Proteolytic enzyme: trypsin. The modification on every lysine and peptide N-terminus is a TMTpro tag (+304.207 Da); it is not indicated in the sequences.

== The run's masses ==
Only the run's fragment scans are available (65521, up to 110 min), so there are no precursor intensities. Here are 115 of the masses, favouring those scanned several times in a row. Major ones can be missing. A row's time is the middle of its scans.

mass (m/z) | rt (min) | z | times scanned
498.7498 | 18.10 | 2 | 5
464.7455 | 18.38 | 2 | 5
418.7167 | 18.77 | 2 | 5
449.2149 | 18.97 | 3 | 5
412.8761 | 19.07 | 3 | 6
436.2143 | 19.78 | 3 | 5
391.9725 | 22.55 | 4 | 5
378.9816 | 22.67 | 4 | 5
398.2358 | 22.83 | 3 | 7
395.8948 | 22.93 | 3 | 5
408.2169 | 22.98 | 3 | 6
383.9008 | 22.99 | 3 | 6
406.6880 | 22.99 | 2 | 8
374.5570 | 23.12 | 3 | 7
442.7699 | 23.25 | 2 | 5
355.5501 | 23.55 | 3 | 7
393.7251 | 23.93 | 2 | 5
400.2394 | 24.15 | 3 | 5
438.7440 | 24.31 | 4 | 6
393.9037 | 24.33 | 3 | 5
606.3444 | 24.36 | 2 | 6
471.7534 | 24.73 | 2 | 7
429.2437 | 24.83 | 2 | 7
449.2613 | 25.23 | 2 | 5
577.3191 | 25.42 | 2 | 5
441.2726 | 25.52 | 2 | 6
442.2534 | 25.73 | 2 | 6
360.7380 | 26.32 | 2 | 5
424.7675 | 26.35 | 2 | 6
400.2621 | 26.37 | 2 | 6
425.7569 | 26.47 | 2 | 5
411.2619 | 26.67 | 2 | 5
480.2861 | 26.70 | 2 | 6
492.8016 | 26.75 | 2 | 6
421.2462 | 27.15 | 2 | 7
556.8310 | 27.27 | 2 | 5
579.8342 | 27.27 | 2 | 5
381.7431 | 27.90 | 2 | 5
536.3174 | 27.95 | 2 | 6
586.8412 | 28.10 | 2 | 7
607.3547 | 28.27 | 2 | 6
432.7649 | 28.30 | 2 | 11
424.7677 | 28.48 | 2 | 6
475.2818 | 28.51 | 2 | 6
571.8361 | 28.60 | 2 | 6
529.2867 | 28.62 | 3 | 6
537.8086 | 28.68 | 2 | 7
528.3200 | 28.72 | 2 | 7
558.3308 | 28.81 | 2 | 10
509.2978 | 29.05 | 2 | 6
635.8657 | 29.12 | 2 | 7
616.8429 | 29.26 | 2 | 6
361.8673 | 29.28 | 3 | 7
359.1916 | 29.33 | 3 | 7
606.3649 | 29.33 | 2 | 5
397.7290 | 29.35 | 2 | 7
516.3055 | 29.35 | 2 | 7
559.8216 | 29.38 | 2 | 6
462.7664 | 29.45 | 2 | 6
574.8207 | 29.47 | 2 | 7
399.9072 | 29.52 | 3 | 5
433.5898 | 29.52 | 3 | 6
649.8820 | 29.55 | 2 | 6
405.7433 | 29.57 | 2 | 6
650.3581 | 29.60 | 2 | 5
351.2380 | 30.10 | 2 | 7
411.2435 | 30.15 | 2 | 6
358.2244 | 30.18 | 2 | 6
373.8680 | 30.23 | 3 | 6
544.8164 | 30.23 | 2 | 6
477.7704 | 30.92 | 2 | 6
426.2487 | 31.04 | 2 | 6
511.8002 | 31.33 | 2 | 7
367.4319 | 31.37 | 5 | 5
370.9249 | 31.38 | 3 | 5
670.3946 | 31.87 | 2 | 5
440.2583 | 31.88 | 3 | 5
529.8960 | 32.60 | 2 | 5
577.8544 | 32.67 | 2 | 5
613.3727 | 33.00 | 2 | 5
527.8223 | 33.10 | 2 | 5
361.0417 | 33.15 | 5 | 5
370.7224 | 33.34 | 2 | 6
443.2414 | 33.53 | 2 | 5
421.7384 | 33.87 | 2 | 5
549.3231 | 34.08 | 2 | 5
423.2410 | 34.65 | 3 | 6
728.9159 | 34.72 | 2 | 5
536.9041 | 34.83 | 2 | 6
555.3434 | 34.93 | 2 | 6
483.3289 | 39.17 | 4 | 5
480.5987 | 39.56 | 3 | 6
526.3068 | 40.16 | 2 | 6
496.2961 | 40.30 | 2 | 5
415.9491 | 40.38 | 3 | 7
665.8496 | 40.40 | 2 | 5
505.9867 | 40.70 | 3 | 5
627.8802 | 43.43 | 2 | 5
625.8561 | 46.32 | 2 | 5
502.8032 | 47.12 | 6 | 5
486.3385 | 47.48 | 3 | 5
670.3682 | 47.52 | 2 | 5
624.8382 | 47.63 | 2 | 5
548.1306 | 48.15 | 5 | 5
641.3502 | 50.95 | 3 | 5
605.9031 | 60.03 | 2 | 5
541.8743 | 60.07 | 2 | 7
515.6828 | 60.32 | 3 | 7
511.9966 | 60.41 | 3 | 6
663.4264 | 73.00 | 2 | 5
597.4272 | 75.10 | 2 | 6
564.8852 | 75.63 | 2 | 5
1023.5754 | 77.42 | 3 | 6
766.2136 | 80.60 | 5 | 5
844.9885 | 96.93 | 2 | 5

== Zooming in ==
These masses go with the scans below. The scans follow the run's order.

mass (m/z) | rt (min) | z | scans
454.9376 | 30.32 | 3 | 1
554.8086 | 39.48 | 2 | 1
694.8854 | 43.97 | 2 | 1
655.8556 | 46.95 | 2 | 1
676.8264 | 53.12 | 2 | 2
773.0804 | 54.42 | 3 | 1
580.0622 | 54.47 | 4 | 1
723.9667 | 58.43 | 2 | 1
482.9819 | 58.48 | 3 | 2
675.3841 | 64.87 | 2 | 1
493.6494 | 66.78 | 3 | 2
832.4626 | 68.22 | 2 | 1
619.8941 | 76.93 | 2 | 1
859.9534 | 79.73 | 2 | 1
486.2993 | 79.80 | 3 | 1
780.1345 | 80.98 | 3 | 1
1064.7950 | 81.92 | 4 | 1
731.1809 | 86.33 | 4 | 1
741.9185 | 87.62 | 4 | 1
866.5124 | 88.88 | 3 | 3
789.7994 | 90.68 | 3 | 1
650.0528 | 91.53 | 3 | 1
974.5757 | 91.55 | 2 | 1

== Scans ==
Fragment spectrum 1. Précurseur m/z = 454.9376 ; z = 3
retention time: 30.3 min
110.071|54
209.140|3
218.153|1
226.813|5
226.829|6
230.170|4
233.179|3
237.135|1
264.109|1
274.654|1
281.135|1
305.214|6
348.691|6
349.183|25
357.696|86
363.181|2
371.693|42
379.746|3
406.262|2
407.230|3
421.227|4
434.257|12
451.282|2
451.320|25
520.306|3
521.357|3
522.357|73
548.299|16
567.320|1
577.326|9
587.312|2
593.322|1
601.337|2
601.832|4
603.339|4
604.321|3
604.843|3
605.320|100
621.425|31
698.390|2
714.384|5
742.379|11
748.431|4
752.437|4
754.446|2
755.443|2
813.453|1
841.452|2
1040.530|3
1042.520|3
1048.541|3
Interpreted peaks: 451.320 is y1; 522.357 is y2; 621.425 is y3; 379.746 is y4++; 434.257 is b1; 548.299 is b2; 605.320 is b3; 742.379 is b4; 371.693 is b4++; 841.452 is b5; 421.227 is b5++; 587.312 is b3-H2O; 363.181 is b4-NH3++; 406.262 is a1; 520.306 is a2; 577.326 is a3; 714.384 is a4; 813.453 is a5; 209.140 is int. HV-CO; 237.135 is int. HV; 110.071 is Imm-H; 305.214 is whole tag
Peptide: ENGHVAK (confidence 99%)

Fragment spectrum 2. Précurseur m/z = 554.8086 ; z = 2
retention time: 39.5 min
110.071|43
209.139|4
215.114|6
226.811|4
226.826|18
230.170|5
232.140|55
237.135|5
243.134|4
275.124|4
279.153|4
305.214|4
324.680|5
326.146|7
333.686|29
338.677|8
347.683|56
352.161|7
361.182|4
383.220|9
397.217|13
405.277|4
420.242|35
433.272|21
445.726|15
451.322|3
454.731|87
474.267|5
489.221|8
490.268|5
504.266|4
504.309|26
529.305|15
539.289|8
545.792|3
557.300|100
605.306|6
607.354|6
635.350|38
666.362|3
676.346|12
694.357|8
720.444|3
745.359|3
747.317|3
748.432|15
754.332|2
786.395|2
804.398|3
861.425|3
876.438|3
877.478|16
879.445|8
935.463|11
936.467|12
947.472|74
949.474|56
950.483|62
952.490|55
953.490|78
Interpreted peaks: 232.140 is y2; 361.182 is y3; 474.267 is y4; 605.306 is y5; 676.346 is y6; 338.677 is y6++; 433.272 is b1; 504.309 is b2; 635.350 is b3; 748.432 is b4; 877.478 is b5; 215.114 is y2-NH3; 405.277 is a1; 607.354 is a3; 720.444 is a4; 305.214 is whole tag
Peptide: QAMIEGR (confidence 99%)

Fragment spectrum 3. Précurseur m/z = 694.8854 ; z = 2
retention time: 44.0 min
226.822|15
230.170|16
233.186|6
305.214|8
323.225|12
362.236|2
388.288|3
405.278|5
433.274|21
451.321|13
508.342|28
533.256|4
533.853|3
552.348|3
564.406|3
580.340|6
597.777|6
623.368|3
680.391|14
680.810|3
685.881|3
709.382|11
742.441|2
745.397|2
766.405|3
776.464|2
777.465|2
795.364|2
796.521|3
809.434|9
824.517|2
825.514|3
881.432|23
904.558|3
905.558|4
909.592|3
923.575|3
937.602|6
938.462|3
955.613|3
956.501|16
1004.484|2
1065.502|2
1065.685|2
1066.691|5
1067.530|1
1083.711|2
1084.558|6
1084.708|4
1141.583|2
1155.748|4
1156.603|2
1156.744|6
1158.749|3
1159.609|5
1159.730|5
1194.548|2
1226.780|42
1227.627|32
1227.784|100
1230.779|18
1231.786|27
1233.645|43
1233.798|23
Interpreted peaks: 451.321 is y1; 508.342 is y2; 623.368 is y3; 680.391 is y4; 809.434 is y5; 956.501 is y6; 433.274 is b1; 580.340 is b2; 709.382 is b3; 766.405 is b4; 881.432 is b5; 938.462 is b6; 405.278 is a1; 552.348 is a2; 685.881 is precursor-H2O++; 305.214 is whole tag
Peptide: QFEGDGK (confidence 99%)

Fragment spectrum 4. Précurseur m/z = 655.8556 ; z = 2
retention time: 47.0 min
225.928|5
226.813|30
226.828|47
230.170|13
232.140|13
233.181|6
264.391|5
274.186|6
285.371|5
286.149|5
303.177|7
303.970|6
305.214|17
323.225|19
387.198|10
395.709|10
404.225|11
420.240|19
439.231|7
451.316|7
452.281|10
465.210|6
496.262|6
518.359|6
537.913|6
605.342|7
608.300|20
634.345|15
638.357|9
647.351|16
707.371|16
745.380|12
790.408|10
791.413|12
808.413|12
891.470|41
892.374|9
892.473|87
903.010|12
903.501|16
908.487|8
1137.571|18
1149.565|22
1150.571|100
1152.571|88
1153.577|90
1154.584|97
Interpreted peaks: 232.140 is y2; 303.177 is y3; 404.225 is y4; 891.470 is y9; 420.240 is b1; 608.300 is b3; 707.371 is b4; 808.413 is b5; 286.149 is y3-NH3; 387.198 is y4-NH3; 790.408 is b5-H2O; 305.214 is whole tag
Peptide: DGMVTVTAGR (confidence 99%)

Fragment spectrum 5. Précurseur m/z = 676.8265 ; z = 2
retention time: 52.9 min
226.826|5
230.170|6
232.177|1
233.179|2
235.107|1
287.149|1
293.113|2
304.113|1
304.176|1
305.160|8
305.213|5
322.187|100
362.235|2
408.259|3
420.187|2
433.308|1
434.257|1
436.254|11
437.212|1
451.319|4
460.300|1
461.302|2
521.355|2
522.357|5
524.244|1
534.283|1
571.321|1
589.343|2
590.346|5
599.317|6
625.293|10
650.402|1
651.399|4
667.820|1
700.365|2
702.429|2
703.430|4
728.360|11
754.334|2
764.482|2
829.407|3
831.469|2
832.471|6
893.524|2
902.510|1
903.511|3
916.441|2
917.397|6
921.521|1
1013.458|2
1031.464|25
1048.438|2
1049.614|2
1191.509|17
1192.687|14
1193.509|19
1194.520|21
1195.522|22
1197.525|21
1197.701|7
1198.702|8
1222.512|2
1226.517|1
Interpreted peaks: 322.187 is y2; 437.212 is y3; 524.244 is y4; 625.293 is y5; 754.334 is y6; 917.397 is y7; 436.254 is b1; 599.317 is b2; 728.360 is b3; 829.407 is b4; 916.441 is b5; 1031.464 is b6; 304.176 is y2-H2O; 305.160 is y2-NH3; 420.187 is y3-NH3; 1013.458 is b6-H2O; 408.259 is a1; 571.321 is a2; 700.365 is a3; 667.820 is precursor-H2O++; 293.113 is int. YE; 304.113 is int. TSD; 305.213 is whole tag
Peptide: MYETSDFR (confidence 99%)

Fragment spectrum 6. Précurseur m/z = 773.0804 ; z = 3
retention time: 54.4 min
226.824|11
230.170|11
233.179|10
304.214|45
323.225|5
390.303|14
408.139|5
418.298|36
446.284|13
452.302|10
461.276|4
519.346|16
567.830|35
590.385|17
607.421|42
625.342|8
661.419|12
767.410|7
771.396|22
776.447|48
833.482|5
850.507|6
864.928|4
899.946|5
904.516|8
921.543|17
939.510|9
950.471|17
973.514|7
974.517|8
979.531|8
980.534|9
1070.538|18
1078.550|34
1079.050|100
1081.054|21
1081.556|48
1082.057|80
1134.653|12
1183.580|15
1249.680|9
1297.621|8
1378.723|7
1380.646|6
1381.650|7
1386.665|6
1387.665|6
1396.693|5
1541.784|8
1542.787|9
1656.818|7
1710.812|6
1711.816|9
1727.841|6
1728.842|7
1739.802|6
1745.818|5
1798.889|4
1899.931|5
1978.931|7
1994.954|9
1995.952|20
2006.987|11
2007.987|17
Interpreted peaks: 607.421 is y2; 304.214 is y2++; 850.507 is y4; 921.543 is y5; 461.276 is y5++; 1134.653 is y7; 567.830 is y7++; 1249.680 is y8; 625.342 is y8++; 1378.723 is y9; 1541.784 is y10; 771.396 is y10++; 1656.818 is y11; 1727.841 is y12; 1798.889 is y13; 899.946 is y13++; 1899.931 is y14; 950.471 is y14++; 418.298 is b1; 519.346 is b2; 590.385 is b3; 661.419 is b4; 776.447 is b5; 939.510 is b6; 1183.580 is b8; 1297.621 is b9; 1396.693 is b10; 1710.812 is b13; 833.482 is y4-NH3; 904.516 is y5-NH3; 390.303 is a1; 767.410 is precursor-NH3+++; 408.139 is int. DYE; 1542.787 is y10 iso1; 1711.816 is b13 iso1; 1728.842 is y12 iso1
Peptide: LTAADYEDNVAQDKR (confidence 99%)

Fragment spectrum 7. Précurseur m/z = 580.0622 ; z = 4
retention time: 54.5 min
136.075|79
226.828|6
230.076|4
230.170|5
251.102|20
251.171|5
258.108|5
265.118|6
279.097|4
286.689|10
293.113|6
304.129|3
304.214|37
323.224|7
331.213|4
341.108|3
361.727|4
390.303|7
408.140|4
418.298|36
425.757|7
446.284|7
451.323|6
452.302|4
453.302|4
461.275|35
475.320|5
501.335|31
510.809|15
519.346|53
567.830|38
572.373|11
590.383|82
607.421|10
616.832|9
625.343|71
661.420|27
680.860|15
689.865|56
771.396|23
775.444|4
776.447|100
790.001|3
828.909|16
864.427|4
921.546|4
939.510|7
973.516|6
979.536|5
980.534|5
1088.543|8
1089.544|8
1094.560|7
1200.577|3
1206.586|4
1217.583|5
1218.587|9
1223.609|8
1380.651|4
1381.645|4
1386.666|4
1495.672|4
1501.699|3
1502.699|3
Same neutral mass as scan 6, at another charge and at about the same time. Shared peaks include scan 6's b6, y2, y2++, y5, y5++, y7++, y8++ and y10++.
Interpreted peaks: 607.421 is y2; 304.214 is y2++; 361.727 is y3++; 425.757 is y4++; 921.546 is y5; 461.275 is y5++; 510.809 is y6++; 567.830 is y7++; 625.343 is y8++; 689.865 is y9++; 771.396 is y10++; 828.909 is y11++; 864.427 is y12++; 418.298 is b1; 519.346 is b2; 590.383 is b3; 661.420 is b4; 776.447 is b5; 939.510 is b6; 616.832 is y8-NH3++; 680.860 is y9-H2O++; 501.335 is b2-H2O; 572.373 is b3-H2O; 390.303 is a1; 230.076 is int. DN; 251.102 is int. DY-CO; 258.108 is int. AAD; 265.118 is int. YE-CO; 279.097 is int. DY; 293.113 is int. YE; 408.140 is int. DYE; 136.075 is Imm-Y
Peptide: LTAADYEDNVAQDKR (confidence 99%)

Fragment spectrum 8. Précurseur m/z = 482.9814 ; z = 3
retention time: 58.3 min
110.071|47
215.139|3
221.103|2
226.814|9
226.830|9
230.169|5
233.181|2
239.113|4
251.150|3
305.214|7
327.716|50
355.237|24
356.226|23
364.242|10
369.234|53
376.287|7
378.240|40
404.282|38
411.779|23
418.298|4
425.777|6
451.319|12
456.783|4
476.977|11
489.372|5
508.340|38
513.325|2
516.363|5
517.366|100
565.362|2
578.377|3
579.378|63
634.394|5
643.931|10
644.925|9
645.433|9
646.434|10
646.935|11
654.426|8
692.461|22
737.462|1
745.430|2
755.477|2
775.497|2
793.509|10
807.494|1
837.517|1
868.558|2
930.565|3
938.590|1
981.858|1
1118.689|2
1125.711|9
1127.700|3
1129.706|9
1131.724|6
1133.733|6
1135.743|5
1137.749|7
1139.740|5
Interpreted peaks: 451.319 is y1; 508.340 is y2; 579.378 is y3; 692.461 is y4; 793.509 is y5; 930.565 is y6; 404.282 is b1; 517.366 is b2; 654.426 is b3; 327.716 is b3++; 755.477 is b4; 378.240 is b4++; 868.558 is b5; 775.497 is y5-H2O; 456.783 is y6-H2O++; 513.325 is y7-H2O++; 737.462 is b4-H2O; 369.234 is b4-H2O++; 425.777 is b5-H2O++; 376.287 is a1; 489.372 is a2; 476.977 is precursor-H2O+++; 215.139 is int. TL; 221.103 is int. HT-H2O; 239.113 is int. HT; 251.150 is int. LH; 110.071 is Imm-H; 305.214 is whole tag
Peptide: VLHTLAGK (confidence 99%)

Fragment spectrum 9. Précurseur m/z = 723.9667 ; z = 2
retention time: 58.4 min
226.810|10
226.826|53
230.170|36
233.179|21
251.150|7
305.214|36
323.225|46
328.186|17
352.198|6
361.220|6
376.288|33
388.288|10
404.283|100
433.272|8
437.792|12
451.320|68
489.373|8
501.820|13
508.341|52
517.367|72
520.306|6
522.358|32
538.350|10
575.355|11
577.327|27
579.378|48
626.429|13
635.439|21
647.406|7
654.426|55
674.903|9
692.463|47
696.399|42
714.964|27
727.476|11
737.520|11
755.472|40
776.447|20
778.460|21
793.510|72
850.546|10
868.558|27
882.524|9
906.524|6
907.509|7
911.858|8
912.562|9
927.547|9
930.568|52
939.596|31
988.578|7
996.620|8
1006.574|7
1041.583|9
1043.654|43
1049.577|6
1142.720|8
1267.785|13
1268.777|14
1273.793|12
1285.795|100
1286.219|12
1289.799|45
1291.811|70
The same neutral mass as scan 8, in a different charge state and at about the same time. Shared peaks include that scan's b4, b5, y1, y2, y3, y4, y5 and y6.
Interpreted peaks: 451.320 is y1; 508.341 is y2; 579.378 is y3; 692.463 is y4; 793.510 is y5; 930.568 is y6; 1043.654 is y7; 404.283 is b1; 517.367 is b2; 654.426 is b3; 755.472 is b4; 868.558 is b5; 939.596 is b6; 996.620 is b7; 912.562 is y6-H2O; 850.546 is b5-H2O; 376.288 is a1; 489.373 is a2; 626.429 is a3; 727.476 is a4; 714.964 is precursor-H2O++; 251.150 is int. LH; 352.198 is int. LHT; 305.214 is whole tag
Peptide: VLHTLAGK (confidence 99%)

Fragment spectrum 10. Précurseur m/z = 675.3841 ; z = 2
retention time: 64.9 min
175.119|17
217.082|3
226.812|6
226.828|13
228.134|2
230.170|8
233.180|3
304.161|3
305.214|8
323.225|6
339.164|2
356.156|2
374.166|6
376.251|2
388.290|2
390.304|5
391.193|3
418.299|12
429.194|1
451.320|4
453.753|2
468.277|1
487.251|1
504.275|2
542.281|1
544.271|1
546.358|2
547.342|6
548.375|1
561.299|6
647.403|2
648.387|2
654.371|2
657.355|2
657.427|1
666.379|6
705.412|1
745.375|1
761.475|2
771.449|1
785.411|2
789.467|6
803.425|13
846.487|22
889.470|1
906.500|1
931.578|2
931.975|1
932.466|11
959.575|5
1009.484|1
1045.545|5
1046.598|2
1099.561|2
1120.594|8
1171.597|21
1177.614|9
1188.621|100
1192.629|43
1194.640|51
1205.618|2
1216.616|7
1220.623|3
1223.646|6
Interpreted peaks: 175.119 is y1; 304.161 is y2; 391.193 is y3; 504.275 is y4; 561.299 is y5; 803.425 is y7; 932.466 is y8; 418.299 is b1; 547.342 is b2; 789.467 is b4; 846.487 is b5; 959.575 is b6; 1046.598 is b7; 374.166 is y3-NH3; 487.251 is y4-NH3; 544.271 is y5-NH3; 657.355 is y6-NH3; 785.411 is y7-H2O; 771.449 is b4-H2O; 390.304 is a1; 648.387 is a3; 761.475 is a4; 931.578 is a6; 666.379 is precursor-H2O++; 429.194 is int. EELG; 305.214 is whole tag
Peptide: LEELGISER (confidence 99%)

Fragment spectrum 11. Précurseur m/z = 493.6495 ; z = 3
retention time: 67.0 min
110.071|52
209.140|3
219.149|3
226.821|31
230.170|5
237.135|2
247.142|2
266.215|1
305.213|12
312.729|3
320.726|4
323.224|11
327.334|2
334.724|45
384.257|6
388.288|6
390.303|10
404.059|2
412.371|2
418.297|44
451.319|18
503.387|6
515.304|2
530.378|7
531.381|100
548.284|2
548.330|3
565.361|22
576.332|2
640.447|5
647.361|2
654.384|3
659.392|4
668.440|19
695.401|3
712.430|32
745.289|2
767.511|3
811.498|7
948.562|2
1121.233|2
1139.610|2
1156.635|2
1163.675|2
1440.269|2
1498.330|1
Interpreted peaks: 451.319 is y1; 565.361 is y2; 712.430 is y3; 811.498 is y4; 948.562 is y5; 418.297 is b1; 531.381 is b2; 668.440 is b3; 334.724 is b3++; 767.511 is b4; 384.257 is b4++; 548.330 is y2-NH3; 695.401 is y3-NH3; 390.303 is a1; 503.387 is a2; 640.447 is a3; 209.140 is int. HV-CO; 219.149 is int. VF-CO; 237.135 is int. HV; 247.142 is int. VF; 110.071 is Imm-H; 305.213 is whole tag
Peptide: IIHVFNK (confidence 99%)

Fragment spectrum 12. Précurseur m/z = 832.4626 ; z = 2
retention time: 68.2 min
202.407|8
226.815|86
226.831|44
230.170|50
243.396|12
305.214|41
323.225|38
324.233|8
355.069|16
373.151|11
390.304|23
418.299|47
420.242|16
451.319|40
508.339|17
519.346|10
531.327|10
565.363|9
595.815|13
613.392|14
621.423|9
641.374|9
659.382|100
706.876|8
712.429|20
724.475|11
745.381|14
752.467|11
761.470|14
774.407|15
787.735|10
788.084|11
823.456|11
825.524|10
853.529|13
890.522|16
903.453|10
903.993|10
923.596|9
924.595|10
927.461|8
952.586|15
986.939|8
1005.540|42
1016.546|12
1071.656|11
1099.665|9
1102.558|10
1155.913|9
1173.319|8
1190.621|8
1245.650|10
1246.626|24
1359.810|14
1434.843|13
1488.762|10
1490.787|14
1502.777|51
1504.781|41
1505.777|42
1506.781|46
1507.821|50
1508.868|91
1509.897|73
Interpreted peaks: 531.327 is y5; 659.382 is y6; 774.407 is y7; 903.453 is y8; 1016.546 is y9; 1246.626 is y11; 418.299 is b1; 519.346 is b2; 761.470 is b4; 890.522 is b5; 1005.540 is b6; 1190.621 is b8; 641.374 is y6-H2O; 390.304 is a1; 823.456 is precursor-H2O++; 305.214 is whole tag
Peptide: LTELEDQGLVSR (confidence 99%)

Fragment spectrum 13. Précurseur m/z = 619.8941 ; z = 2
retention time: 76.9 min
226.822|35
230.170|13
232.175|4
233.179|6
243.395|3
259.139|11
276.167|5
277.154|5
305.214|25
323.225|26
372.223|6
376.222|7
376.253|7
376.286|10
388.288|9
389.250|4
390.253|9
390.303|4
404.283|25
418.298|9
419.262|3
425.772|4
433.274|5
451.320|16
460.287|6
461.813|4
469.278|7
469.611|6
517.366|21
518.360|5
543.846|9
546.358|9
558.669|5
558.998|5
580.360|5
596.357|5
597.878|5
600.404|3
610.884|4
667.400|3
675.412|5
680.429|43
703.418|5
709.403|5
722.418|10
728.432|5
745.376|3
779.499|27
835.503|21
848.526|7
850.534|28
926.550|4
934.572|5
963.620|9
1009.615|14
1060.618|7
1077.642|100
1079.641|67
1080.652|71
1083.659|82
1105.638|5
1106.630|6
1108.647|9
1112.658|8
Interpreted peaks: 276.167 is y2; 389.250 is y3; 460.287 is y4; 722.418 is y6; 835.503 is y7; 404.283 is b1; 517.366 is b2; 680.429 is b3; 779.499 is b4; 850.534 is b5; 963.620 is b6; 259.139 is y2-NH3; 372.223 is y3-NH3; 376.286 is a1; 610.884 is precursor-H2O++; 376.222 is int. LYV; 305.214 is whole tag
Peptide: VLYVALTR (confidence 99%)

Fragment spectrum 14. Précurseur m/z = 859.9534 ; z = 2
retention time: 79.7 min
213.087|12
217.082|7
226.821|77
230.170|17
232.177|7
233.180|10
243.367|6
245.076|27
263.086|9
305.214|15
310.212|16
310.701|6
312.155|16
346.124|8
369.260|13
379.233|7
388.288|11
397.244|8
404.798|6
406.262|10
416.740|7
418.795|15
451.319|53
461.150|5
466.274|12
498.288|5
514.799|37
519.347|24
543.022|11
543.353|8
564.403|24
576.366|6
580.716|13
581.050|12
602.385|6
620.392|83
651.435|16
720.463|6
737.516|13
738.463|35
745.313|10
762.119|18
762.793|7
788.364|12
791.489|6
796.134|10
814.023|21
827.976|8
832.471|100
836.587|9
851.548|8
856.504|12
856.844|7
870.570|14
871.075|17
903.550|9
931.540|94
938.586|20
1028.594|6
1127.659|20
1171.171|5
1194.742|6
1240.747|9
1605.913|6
Interpreted peaks: 263.086 is y2; 788.364 is y7; 406.262 is b1; 519.347 is b2; 620.392 is b3; 832.471 is b5; 931.540 is b6; 1028.594 is b7; 1127.659 is b8; 1240.747 is b9; 245.076 is y2-H2O; 461.150 is y4-H2O; 602.385 is b3-H2O; 903.550 is a6; 310.212 is int. PVL; 312.155 is int. PDV; 346.124 is int. SEE; 397.244 is int. PVLS; 305.214 is whole tag
Peptide: TLTPDVPVLSEED (confidence 99%)

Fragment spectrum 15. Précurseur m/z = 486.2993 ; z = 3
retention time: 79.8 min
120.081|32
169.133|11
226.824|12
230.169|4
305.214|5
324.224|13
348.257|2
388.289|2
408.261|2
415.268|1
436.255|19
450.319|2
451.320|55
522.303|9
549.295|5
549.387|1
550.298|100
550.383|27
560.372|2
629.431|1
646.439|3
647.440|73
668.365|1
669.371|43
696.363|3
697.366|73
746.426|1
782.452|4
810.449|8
Interpreted peaks: 451.320 is y1; 550.383 is y2; 647.440 is y3; 324.224 is y3++; 436.255 is b1; 550.298 is b2; 697.366 is b3; 810.449 is b4; 629.431 is y3-H2O; 408.261 is a1; 522.303 is a2; 669.371 is a3; 782.452 is a4; 120.081 is Imm-F; 305.214 is whole tag
Peptide: MNFLPVK (confidence 99%)

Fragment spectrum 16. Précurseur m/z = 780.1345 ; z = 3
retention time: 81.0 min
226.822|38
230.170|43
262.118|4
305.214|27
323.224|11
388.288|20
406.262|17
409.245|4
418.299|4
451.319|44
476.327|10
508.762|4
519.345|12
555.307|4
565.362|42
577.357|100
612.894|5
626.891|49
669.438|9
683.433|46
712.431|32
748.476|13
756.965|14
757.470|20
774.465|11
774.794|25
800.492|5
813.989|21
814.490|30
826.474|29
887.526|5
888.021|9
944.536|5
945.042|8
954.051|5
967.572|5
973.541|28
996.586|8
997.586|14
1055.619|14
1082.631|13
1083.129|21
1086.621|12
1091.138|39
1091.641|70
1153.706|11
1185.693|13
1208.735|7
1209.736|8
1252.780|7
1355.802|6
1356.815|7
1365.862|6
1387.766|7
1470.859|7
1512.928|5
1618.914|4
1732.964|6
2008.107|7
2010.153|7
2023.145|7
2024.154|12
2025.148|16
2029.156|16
Interpreted peaks: 451.319 is y1; 565.362 is y2; 712.431 is y3; 826.474 is y4; 973.541 is y5; 1086.621 is y6; 1185.693 is y7; 406.262 is b1; 519.345 is b2; 476.327 is b3++; 1153.706 is b5; 577.357 is b5++; 1252.780 is b6; 626.891 is b6++; 1365.862 is b7; 683.433 is b7++; 1512.928 is b8; 756.965 is b8++; 813.989 is b9++; 887.526 is b10++; 944.536 is b11++; 774.465 is precursor-NH3+++; 262.118 is int. FN; 305.214 is whole tag; 757.470 is b8++ iso1; 774.794 is precursor-NH3+++ iso1; 814.490 is b9++ iso1; 888.021 is b10++ iso1; 945.042 is b11++ iso1
Peptide: TLKSDVLFNFNK (confidence 99%)

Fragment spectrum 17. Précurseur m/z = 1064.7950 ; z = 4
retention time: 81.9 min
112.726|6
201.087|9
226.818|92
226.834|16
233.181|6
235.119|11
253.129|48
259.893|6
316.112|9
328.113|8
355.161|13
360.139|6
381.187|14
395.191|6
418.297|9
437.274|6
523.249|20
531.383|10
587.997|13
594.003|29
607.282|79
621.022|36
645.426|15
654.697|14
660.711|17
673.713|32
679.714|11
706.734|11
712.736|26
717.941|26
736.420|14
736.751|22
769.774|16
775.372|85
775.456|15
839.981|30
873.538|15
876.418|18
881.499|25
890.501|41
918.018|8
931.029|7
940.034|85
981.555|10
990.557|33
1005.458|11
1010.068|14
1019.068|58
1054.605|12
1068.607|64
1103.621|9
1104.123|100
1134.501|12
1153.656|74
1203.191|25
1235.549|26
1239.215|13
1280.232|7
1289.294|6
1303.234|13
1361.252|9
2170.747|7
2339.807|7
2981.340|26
Interpreted peaks: 253.129 is y2; 381.187 is y4; 607.282 is y6; 775.372 is y8; 876.418 is y9; 1005.458 is y10; 1134.501 is y11; 1235.549 is y12; 418.297 is b1; 531.383 is b2; 645.426 is b3; 873.538 is b5; 717.941 is b7++; 775.456 is b8++; 839.981 is b9++; 890.501 is b10++; 940.034 is b11++; 990.557 is b12++; 1019.068 is b13++; 1068.607 is b14++; 1104.123 is b15++; 1153.656 is b16++; 1203.191 is b17++; 1303.234 is b19++; 235.119 is y2-H2O; 881.499 is b10-H2O++; 931.029 is b11-H2O++; 981.555 is b12-H2O++; 1010.068 is b13-H2O++; 201.087 is int. AE; 316.112 is int. AED; 355.161 is int. APEG; 360.139 is int. TEE; 395.191 is int. PAPE; 523.249 is int. PAPEGA
Peptide: LINIDEKDETVTGVAVVAEDETATEETPAPEGAPH (confidence 99%)

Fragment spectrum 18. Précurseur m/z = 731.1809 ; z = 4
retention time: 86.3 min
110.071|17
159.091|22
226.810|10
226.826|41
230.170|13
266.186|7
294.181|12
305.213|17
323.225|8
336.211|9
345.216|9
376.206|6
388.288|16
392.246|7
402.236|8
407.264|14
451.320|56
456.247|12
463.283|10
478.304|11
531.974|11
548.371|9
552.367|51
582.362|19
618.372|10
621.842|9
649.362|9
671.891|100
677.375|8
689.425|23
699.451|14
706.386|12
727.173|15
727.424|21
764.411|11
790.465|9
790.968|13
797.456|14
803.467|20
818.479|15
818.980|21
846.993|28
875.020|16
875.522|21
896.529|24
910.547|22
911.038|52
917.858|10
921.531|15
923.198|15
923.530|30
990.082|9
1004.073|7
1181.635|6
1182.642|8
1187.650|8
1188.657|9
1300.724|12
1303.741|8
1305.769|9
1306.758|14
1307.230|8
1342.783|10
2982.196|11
Interpreted peaks: 451.320 is y1; 552.367 is y2; 689.425 is y3; 345.216 is y3++; 803.467 is y4; 402.236 is y4++; 790.465 is y11++; 392.246 is b1; 463.283 is b2; 649.362 is b3; 706.386 is b4; 1342.783 is b7; 671.891 is b7++; 818.479 is b10++; 875.020 is b11++; 910.547 is b12++; 336.211 is y3-H2O++; 294.181 is int. PPV; 407.264 is int. PPVL; 478.304 is int. PPVLA; 110.071 is Imm-H; 159.091 is Imm-W; 305.213 is whole tag; 790.968 is y11++ iso1; 818.980 is b10++ iso1; 875.522 is b11++ iso1
Peptide: SAWGFGKPPVLAWINHTK (confidence 99%)

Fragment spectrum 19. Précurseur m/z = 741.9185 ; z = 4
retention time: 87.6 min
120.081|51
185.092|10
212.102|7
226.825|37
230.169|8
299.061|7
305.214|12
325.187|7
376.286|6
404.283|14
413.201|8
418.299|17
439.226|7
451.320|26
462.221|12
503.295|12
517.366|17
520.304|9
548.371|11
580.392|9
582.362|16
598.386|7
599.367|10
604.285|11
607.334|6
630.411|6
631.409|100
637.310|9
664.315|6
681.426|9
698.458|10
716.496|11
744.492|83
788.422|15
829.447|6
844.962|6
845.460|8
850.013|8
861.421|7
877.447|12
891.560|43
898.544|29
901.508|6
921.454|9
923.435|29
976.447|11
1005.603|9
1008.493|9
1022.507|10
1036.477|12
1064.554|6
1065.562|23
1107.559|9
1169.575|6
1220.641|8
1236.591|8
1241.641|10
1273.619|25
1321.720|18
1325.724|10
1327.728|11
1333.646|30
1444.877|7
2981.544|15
Interpreted peaks: 451.320 is y1; 580.392 is y8++; 698.458 is y10++; 850.013 is y13++; 898.544 is y14++; 599.367 is y14+++; 520.304 is b2; 607.334 is b3; 923.435 is b6; 1022.507 is b7; 1169.575 is b8; 637.310 is int. PTAMHV; 120.081 is Imm-F; 305.214 is whole tag
Peptide: SQSSNDVFPTAMHVAALLALRK (confidence 90%)

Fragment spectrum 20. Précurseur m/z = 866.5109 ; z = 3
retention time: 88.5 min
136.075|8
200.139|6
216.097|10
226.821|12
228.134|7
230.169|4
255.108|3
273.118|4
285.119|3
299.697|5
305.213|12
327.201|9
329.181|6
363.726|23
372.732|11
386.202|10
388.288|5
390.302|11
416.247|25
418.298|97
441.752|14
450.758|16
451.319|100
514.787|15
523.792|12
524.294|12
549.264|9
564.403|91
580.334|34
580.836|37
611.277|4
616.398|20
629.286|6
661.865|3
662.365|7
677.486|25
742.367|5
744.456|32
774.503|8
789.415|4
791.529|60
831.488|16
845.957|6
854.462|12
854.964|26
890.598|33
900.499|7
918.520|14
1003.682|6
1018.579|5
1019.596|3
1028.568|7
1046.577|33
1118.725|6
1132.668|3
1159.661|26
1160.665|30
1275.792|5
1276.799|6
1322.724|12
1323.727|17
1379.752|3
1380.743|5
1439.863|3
Interpreted peaks: 451.319 is y1; 564.403 is y2; 677.486 is y3; 791.529 is y4; 890.598 is y5; 1003.682 is y6; 1275.792 is y9; 418.298 is b1; 616.398 is b3; 744.456 is b4; 831.488 is b5; 918.520 is b6; 1046.577 is b7; 1159.661 is b8; 1322.724 is b9; 1379.752 is b10; 774.503 is y4-NH3; 1028.568 is b7-H2O; 390.302 is a1; 1018.579 is a7; 200.139 is int. NL-CO; 216.097 is int. QS; 228.134 is int. NL; 255.108 is int. GTN-H2O; 273.118 is int. GTN; 327.201 is int. NLV; 329.181 is int. SQL; 386.202 is int. GTNL; 629.286 is int. PTQSSQ; 136.075 is Imm-Y; 305.213 is whole tag; 1160.665 is b8 iso1; 1276.799 is y9 iso1; 1323.727 is b9 iso1
Peptide: LPTQSSQLYGTNLVNLLK (confidence 99%)

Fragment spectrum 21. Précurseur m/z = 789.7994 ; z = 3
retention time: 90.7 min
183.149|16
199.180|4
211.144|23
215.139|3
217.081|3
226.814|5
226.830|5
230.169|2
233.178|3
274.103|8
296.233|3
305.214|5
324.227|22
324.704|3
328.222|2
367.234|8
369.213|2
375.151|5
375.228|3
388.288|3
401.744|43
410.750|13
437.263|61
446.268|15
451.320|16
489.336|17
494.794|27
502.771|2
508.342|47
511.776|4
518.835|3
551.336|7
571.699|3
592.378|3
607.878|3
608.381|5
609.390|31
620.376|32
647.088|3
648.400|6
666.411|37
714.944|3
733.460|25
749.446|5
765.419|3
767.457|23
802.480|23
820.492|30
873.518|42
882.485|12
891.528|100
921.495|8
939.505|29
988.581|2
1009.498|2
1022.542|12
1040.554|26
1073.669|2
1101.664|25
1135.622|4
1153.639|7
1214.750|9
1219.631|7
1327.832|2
Interpreted peaks: 451.320 is y1; 508.342 is y2; 609.390 is y3; 666.411 is y4; 767.457 is y5; 882.485 is y6; 939.505 is y7; 1040.554 is y8; 1153.639 is y9; 489.336 is b2; 620.376 is b3; 733.460 is b4; 820.492 is b5; 891.528 is b6; 988.581 is b7; 1101.664 is b8; 1214.750 is b9; 1327.832 is b10; 648.400 is y4-H2O; 324.704 is y4-H2O++; 749.446 is y5-H2O; 375.228 is y5-H2O++; 921.495 is y7-H2O; 1022.542 is y8-H2O; 511.776 is y8-H2O++; 1135.622 is y9-H2O; 802.480 is b5-H2O; 873.518 is b6-H2O; 592.378 is a3; 1073.669 is a8; 183.149 is int. PL-CO; 211.144 is int. PL; 215.139 is int. IT; 217.081 is int. DT; 274.103 is int. TGD; 324.227 is int. PLL; 328.222 is int. LIT; 369.213 is int. LSAP; 375.151 is int. TGDT; 305.214 is whole tag
Peptide: LAMLSAPLLITGDTGTGK (confidence 99%)

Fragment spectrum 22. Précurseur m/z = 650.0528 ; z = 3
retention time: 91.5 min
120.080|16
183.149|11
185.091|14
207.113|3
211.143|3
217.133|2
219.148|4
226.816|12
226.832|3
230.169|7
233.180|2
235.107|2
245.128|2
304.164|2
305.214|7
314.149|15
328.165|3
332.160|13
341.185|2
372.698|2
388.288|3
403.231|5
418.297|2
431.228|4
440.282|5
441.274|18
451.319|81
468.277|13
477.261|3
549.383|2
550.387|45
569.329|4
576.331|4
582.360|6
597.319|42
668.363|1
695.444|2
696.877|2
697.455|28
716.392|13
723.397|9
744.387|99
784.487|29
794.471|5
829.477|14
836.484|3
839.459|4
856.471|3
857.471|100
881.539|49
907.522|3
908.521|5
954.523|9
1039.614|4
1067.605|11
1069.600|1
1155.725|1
Interpreted peaks: 451.319 is y1; 550.387 is y2; 697.455 is y3; 784.487 is y4; 881.539 is y5; 441.274 is y5++; 468.277 is b1; 597.319 is b2; 744.387 is b3; 857.471 is b4; 954.523 is b5; 1067.605 is b6; 839.459 is b4-H2O; 440.282 is a1; 569.329 is a2; 716.392 is a3; 829.477 is a4; 1039.614 is a6; 183.149 is int. LP-CO; 185.091 is int. PS; 207.113 is int. SF-CO; 211.143 is int. LP; 235.107 is int. SF; 314.149 is int. PSF-H2O; 332.160 is int. PSF; 431.228 is int. PSFV; 120.080 is Imm-F; 305.214 is whole tag
Peptide: YEFLPIPSFVK (confidence 99%)

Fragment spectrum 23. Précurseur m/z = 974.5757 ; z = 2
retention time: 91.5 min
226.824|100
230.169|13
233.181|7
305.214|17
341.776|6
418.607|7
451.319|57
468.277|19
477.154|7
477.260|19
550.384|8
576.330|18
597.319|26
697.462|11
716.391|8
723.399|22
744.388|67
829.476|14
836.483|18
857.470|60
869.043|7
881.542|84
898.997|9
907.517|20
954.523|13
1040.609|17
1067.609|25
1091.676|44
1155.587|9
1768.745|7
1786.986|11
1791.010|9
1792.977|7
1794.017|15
The same neutral mass as scan 22, at another charge and at about the same time. Recurring here: that scan's b3, b4, b5, b6, y1, y2, y3 and y5.
Interpreted peaks: 451.319 is y1; 550.384 is y2; 697.462 is y3; 881.542 is y5; 1091.676 is y7; 468.277 is b1; 597.319 is b2; 744.388 is b3; 857.470 is b4; 954.523 is b5; 1067.609 is b6; 716.391 is a3; 829.476 is a4; 305.214 is whole tag
Peptide: YEFLPIPSFVK (confidence 99%)
Probable second peptide in the scan: GDVFIAPFTLMK (2+), giving 477.260 is b2; 576.330 is b3; 723.399 is b4; 836.483 is b5; 907.517 is b6; 1040.609 is y6

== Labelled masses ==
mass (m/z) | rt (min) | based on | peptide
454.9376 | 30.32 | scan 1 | ENGHVAK
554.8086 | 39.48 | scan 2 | QAMIEGR
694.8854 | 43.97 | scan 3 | QFEGDGK
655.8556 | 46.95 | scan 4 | DGMVTVTAGR
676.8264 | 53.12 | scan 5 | MYETSDFR
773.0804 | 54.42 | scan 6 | LTAADYEDNVAQDKR
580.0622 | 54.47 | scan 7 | LTAADYEDNVAQDKR
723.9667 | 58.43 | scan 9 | VLHTLAGK
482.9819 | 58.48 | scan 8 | VLHTLAGK
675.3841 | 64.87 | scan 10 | LEELGISER
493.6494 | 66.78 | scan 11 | IIHVFNK
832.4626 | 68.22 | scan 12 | LTELEDQGLVSR
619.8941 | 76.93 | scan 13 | VLYVALTR
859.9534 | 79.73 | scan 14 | TLTPDVPVLSEED
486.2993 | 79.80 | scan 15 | MNFLPVK
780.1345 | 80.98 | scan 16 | TLKSDVLFNFNK
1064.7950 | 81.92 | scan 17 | LINIDEKDETVTGVAVVAEDETATEETPAPEGAPH
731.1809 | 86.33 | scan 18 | SAWGFGKPPVLAWINHTK
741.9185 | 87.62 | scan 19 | SQSSNDVFPTAMHVAALLALRK
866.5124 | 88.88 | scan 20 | LPTQSSQLYGTNLVNLLK
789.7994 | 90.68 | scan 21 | LAMLSAPLLITGDTGTGK
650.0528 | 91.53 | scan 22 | YEFLPIPSFVK
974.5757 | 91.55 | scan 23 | YEFLPIPSFVK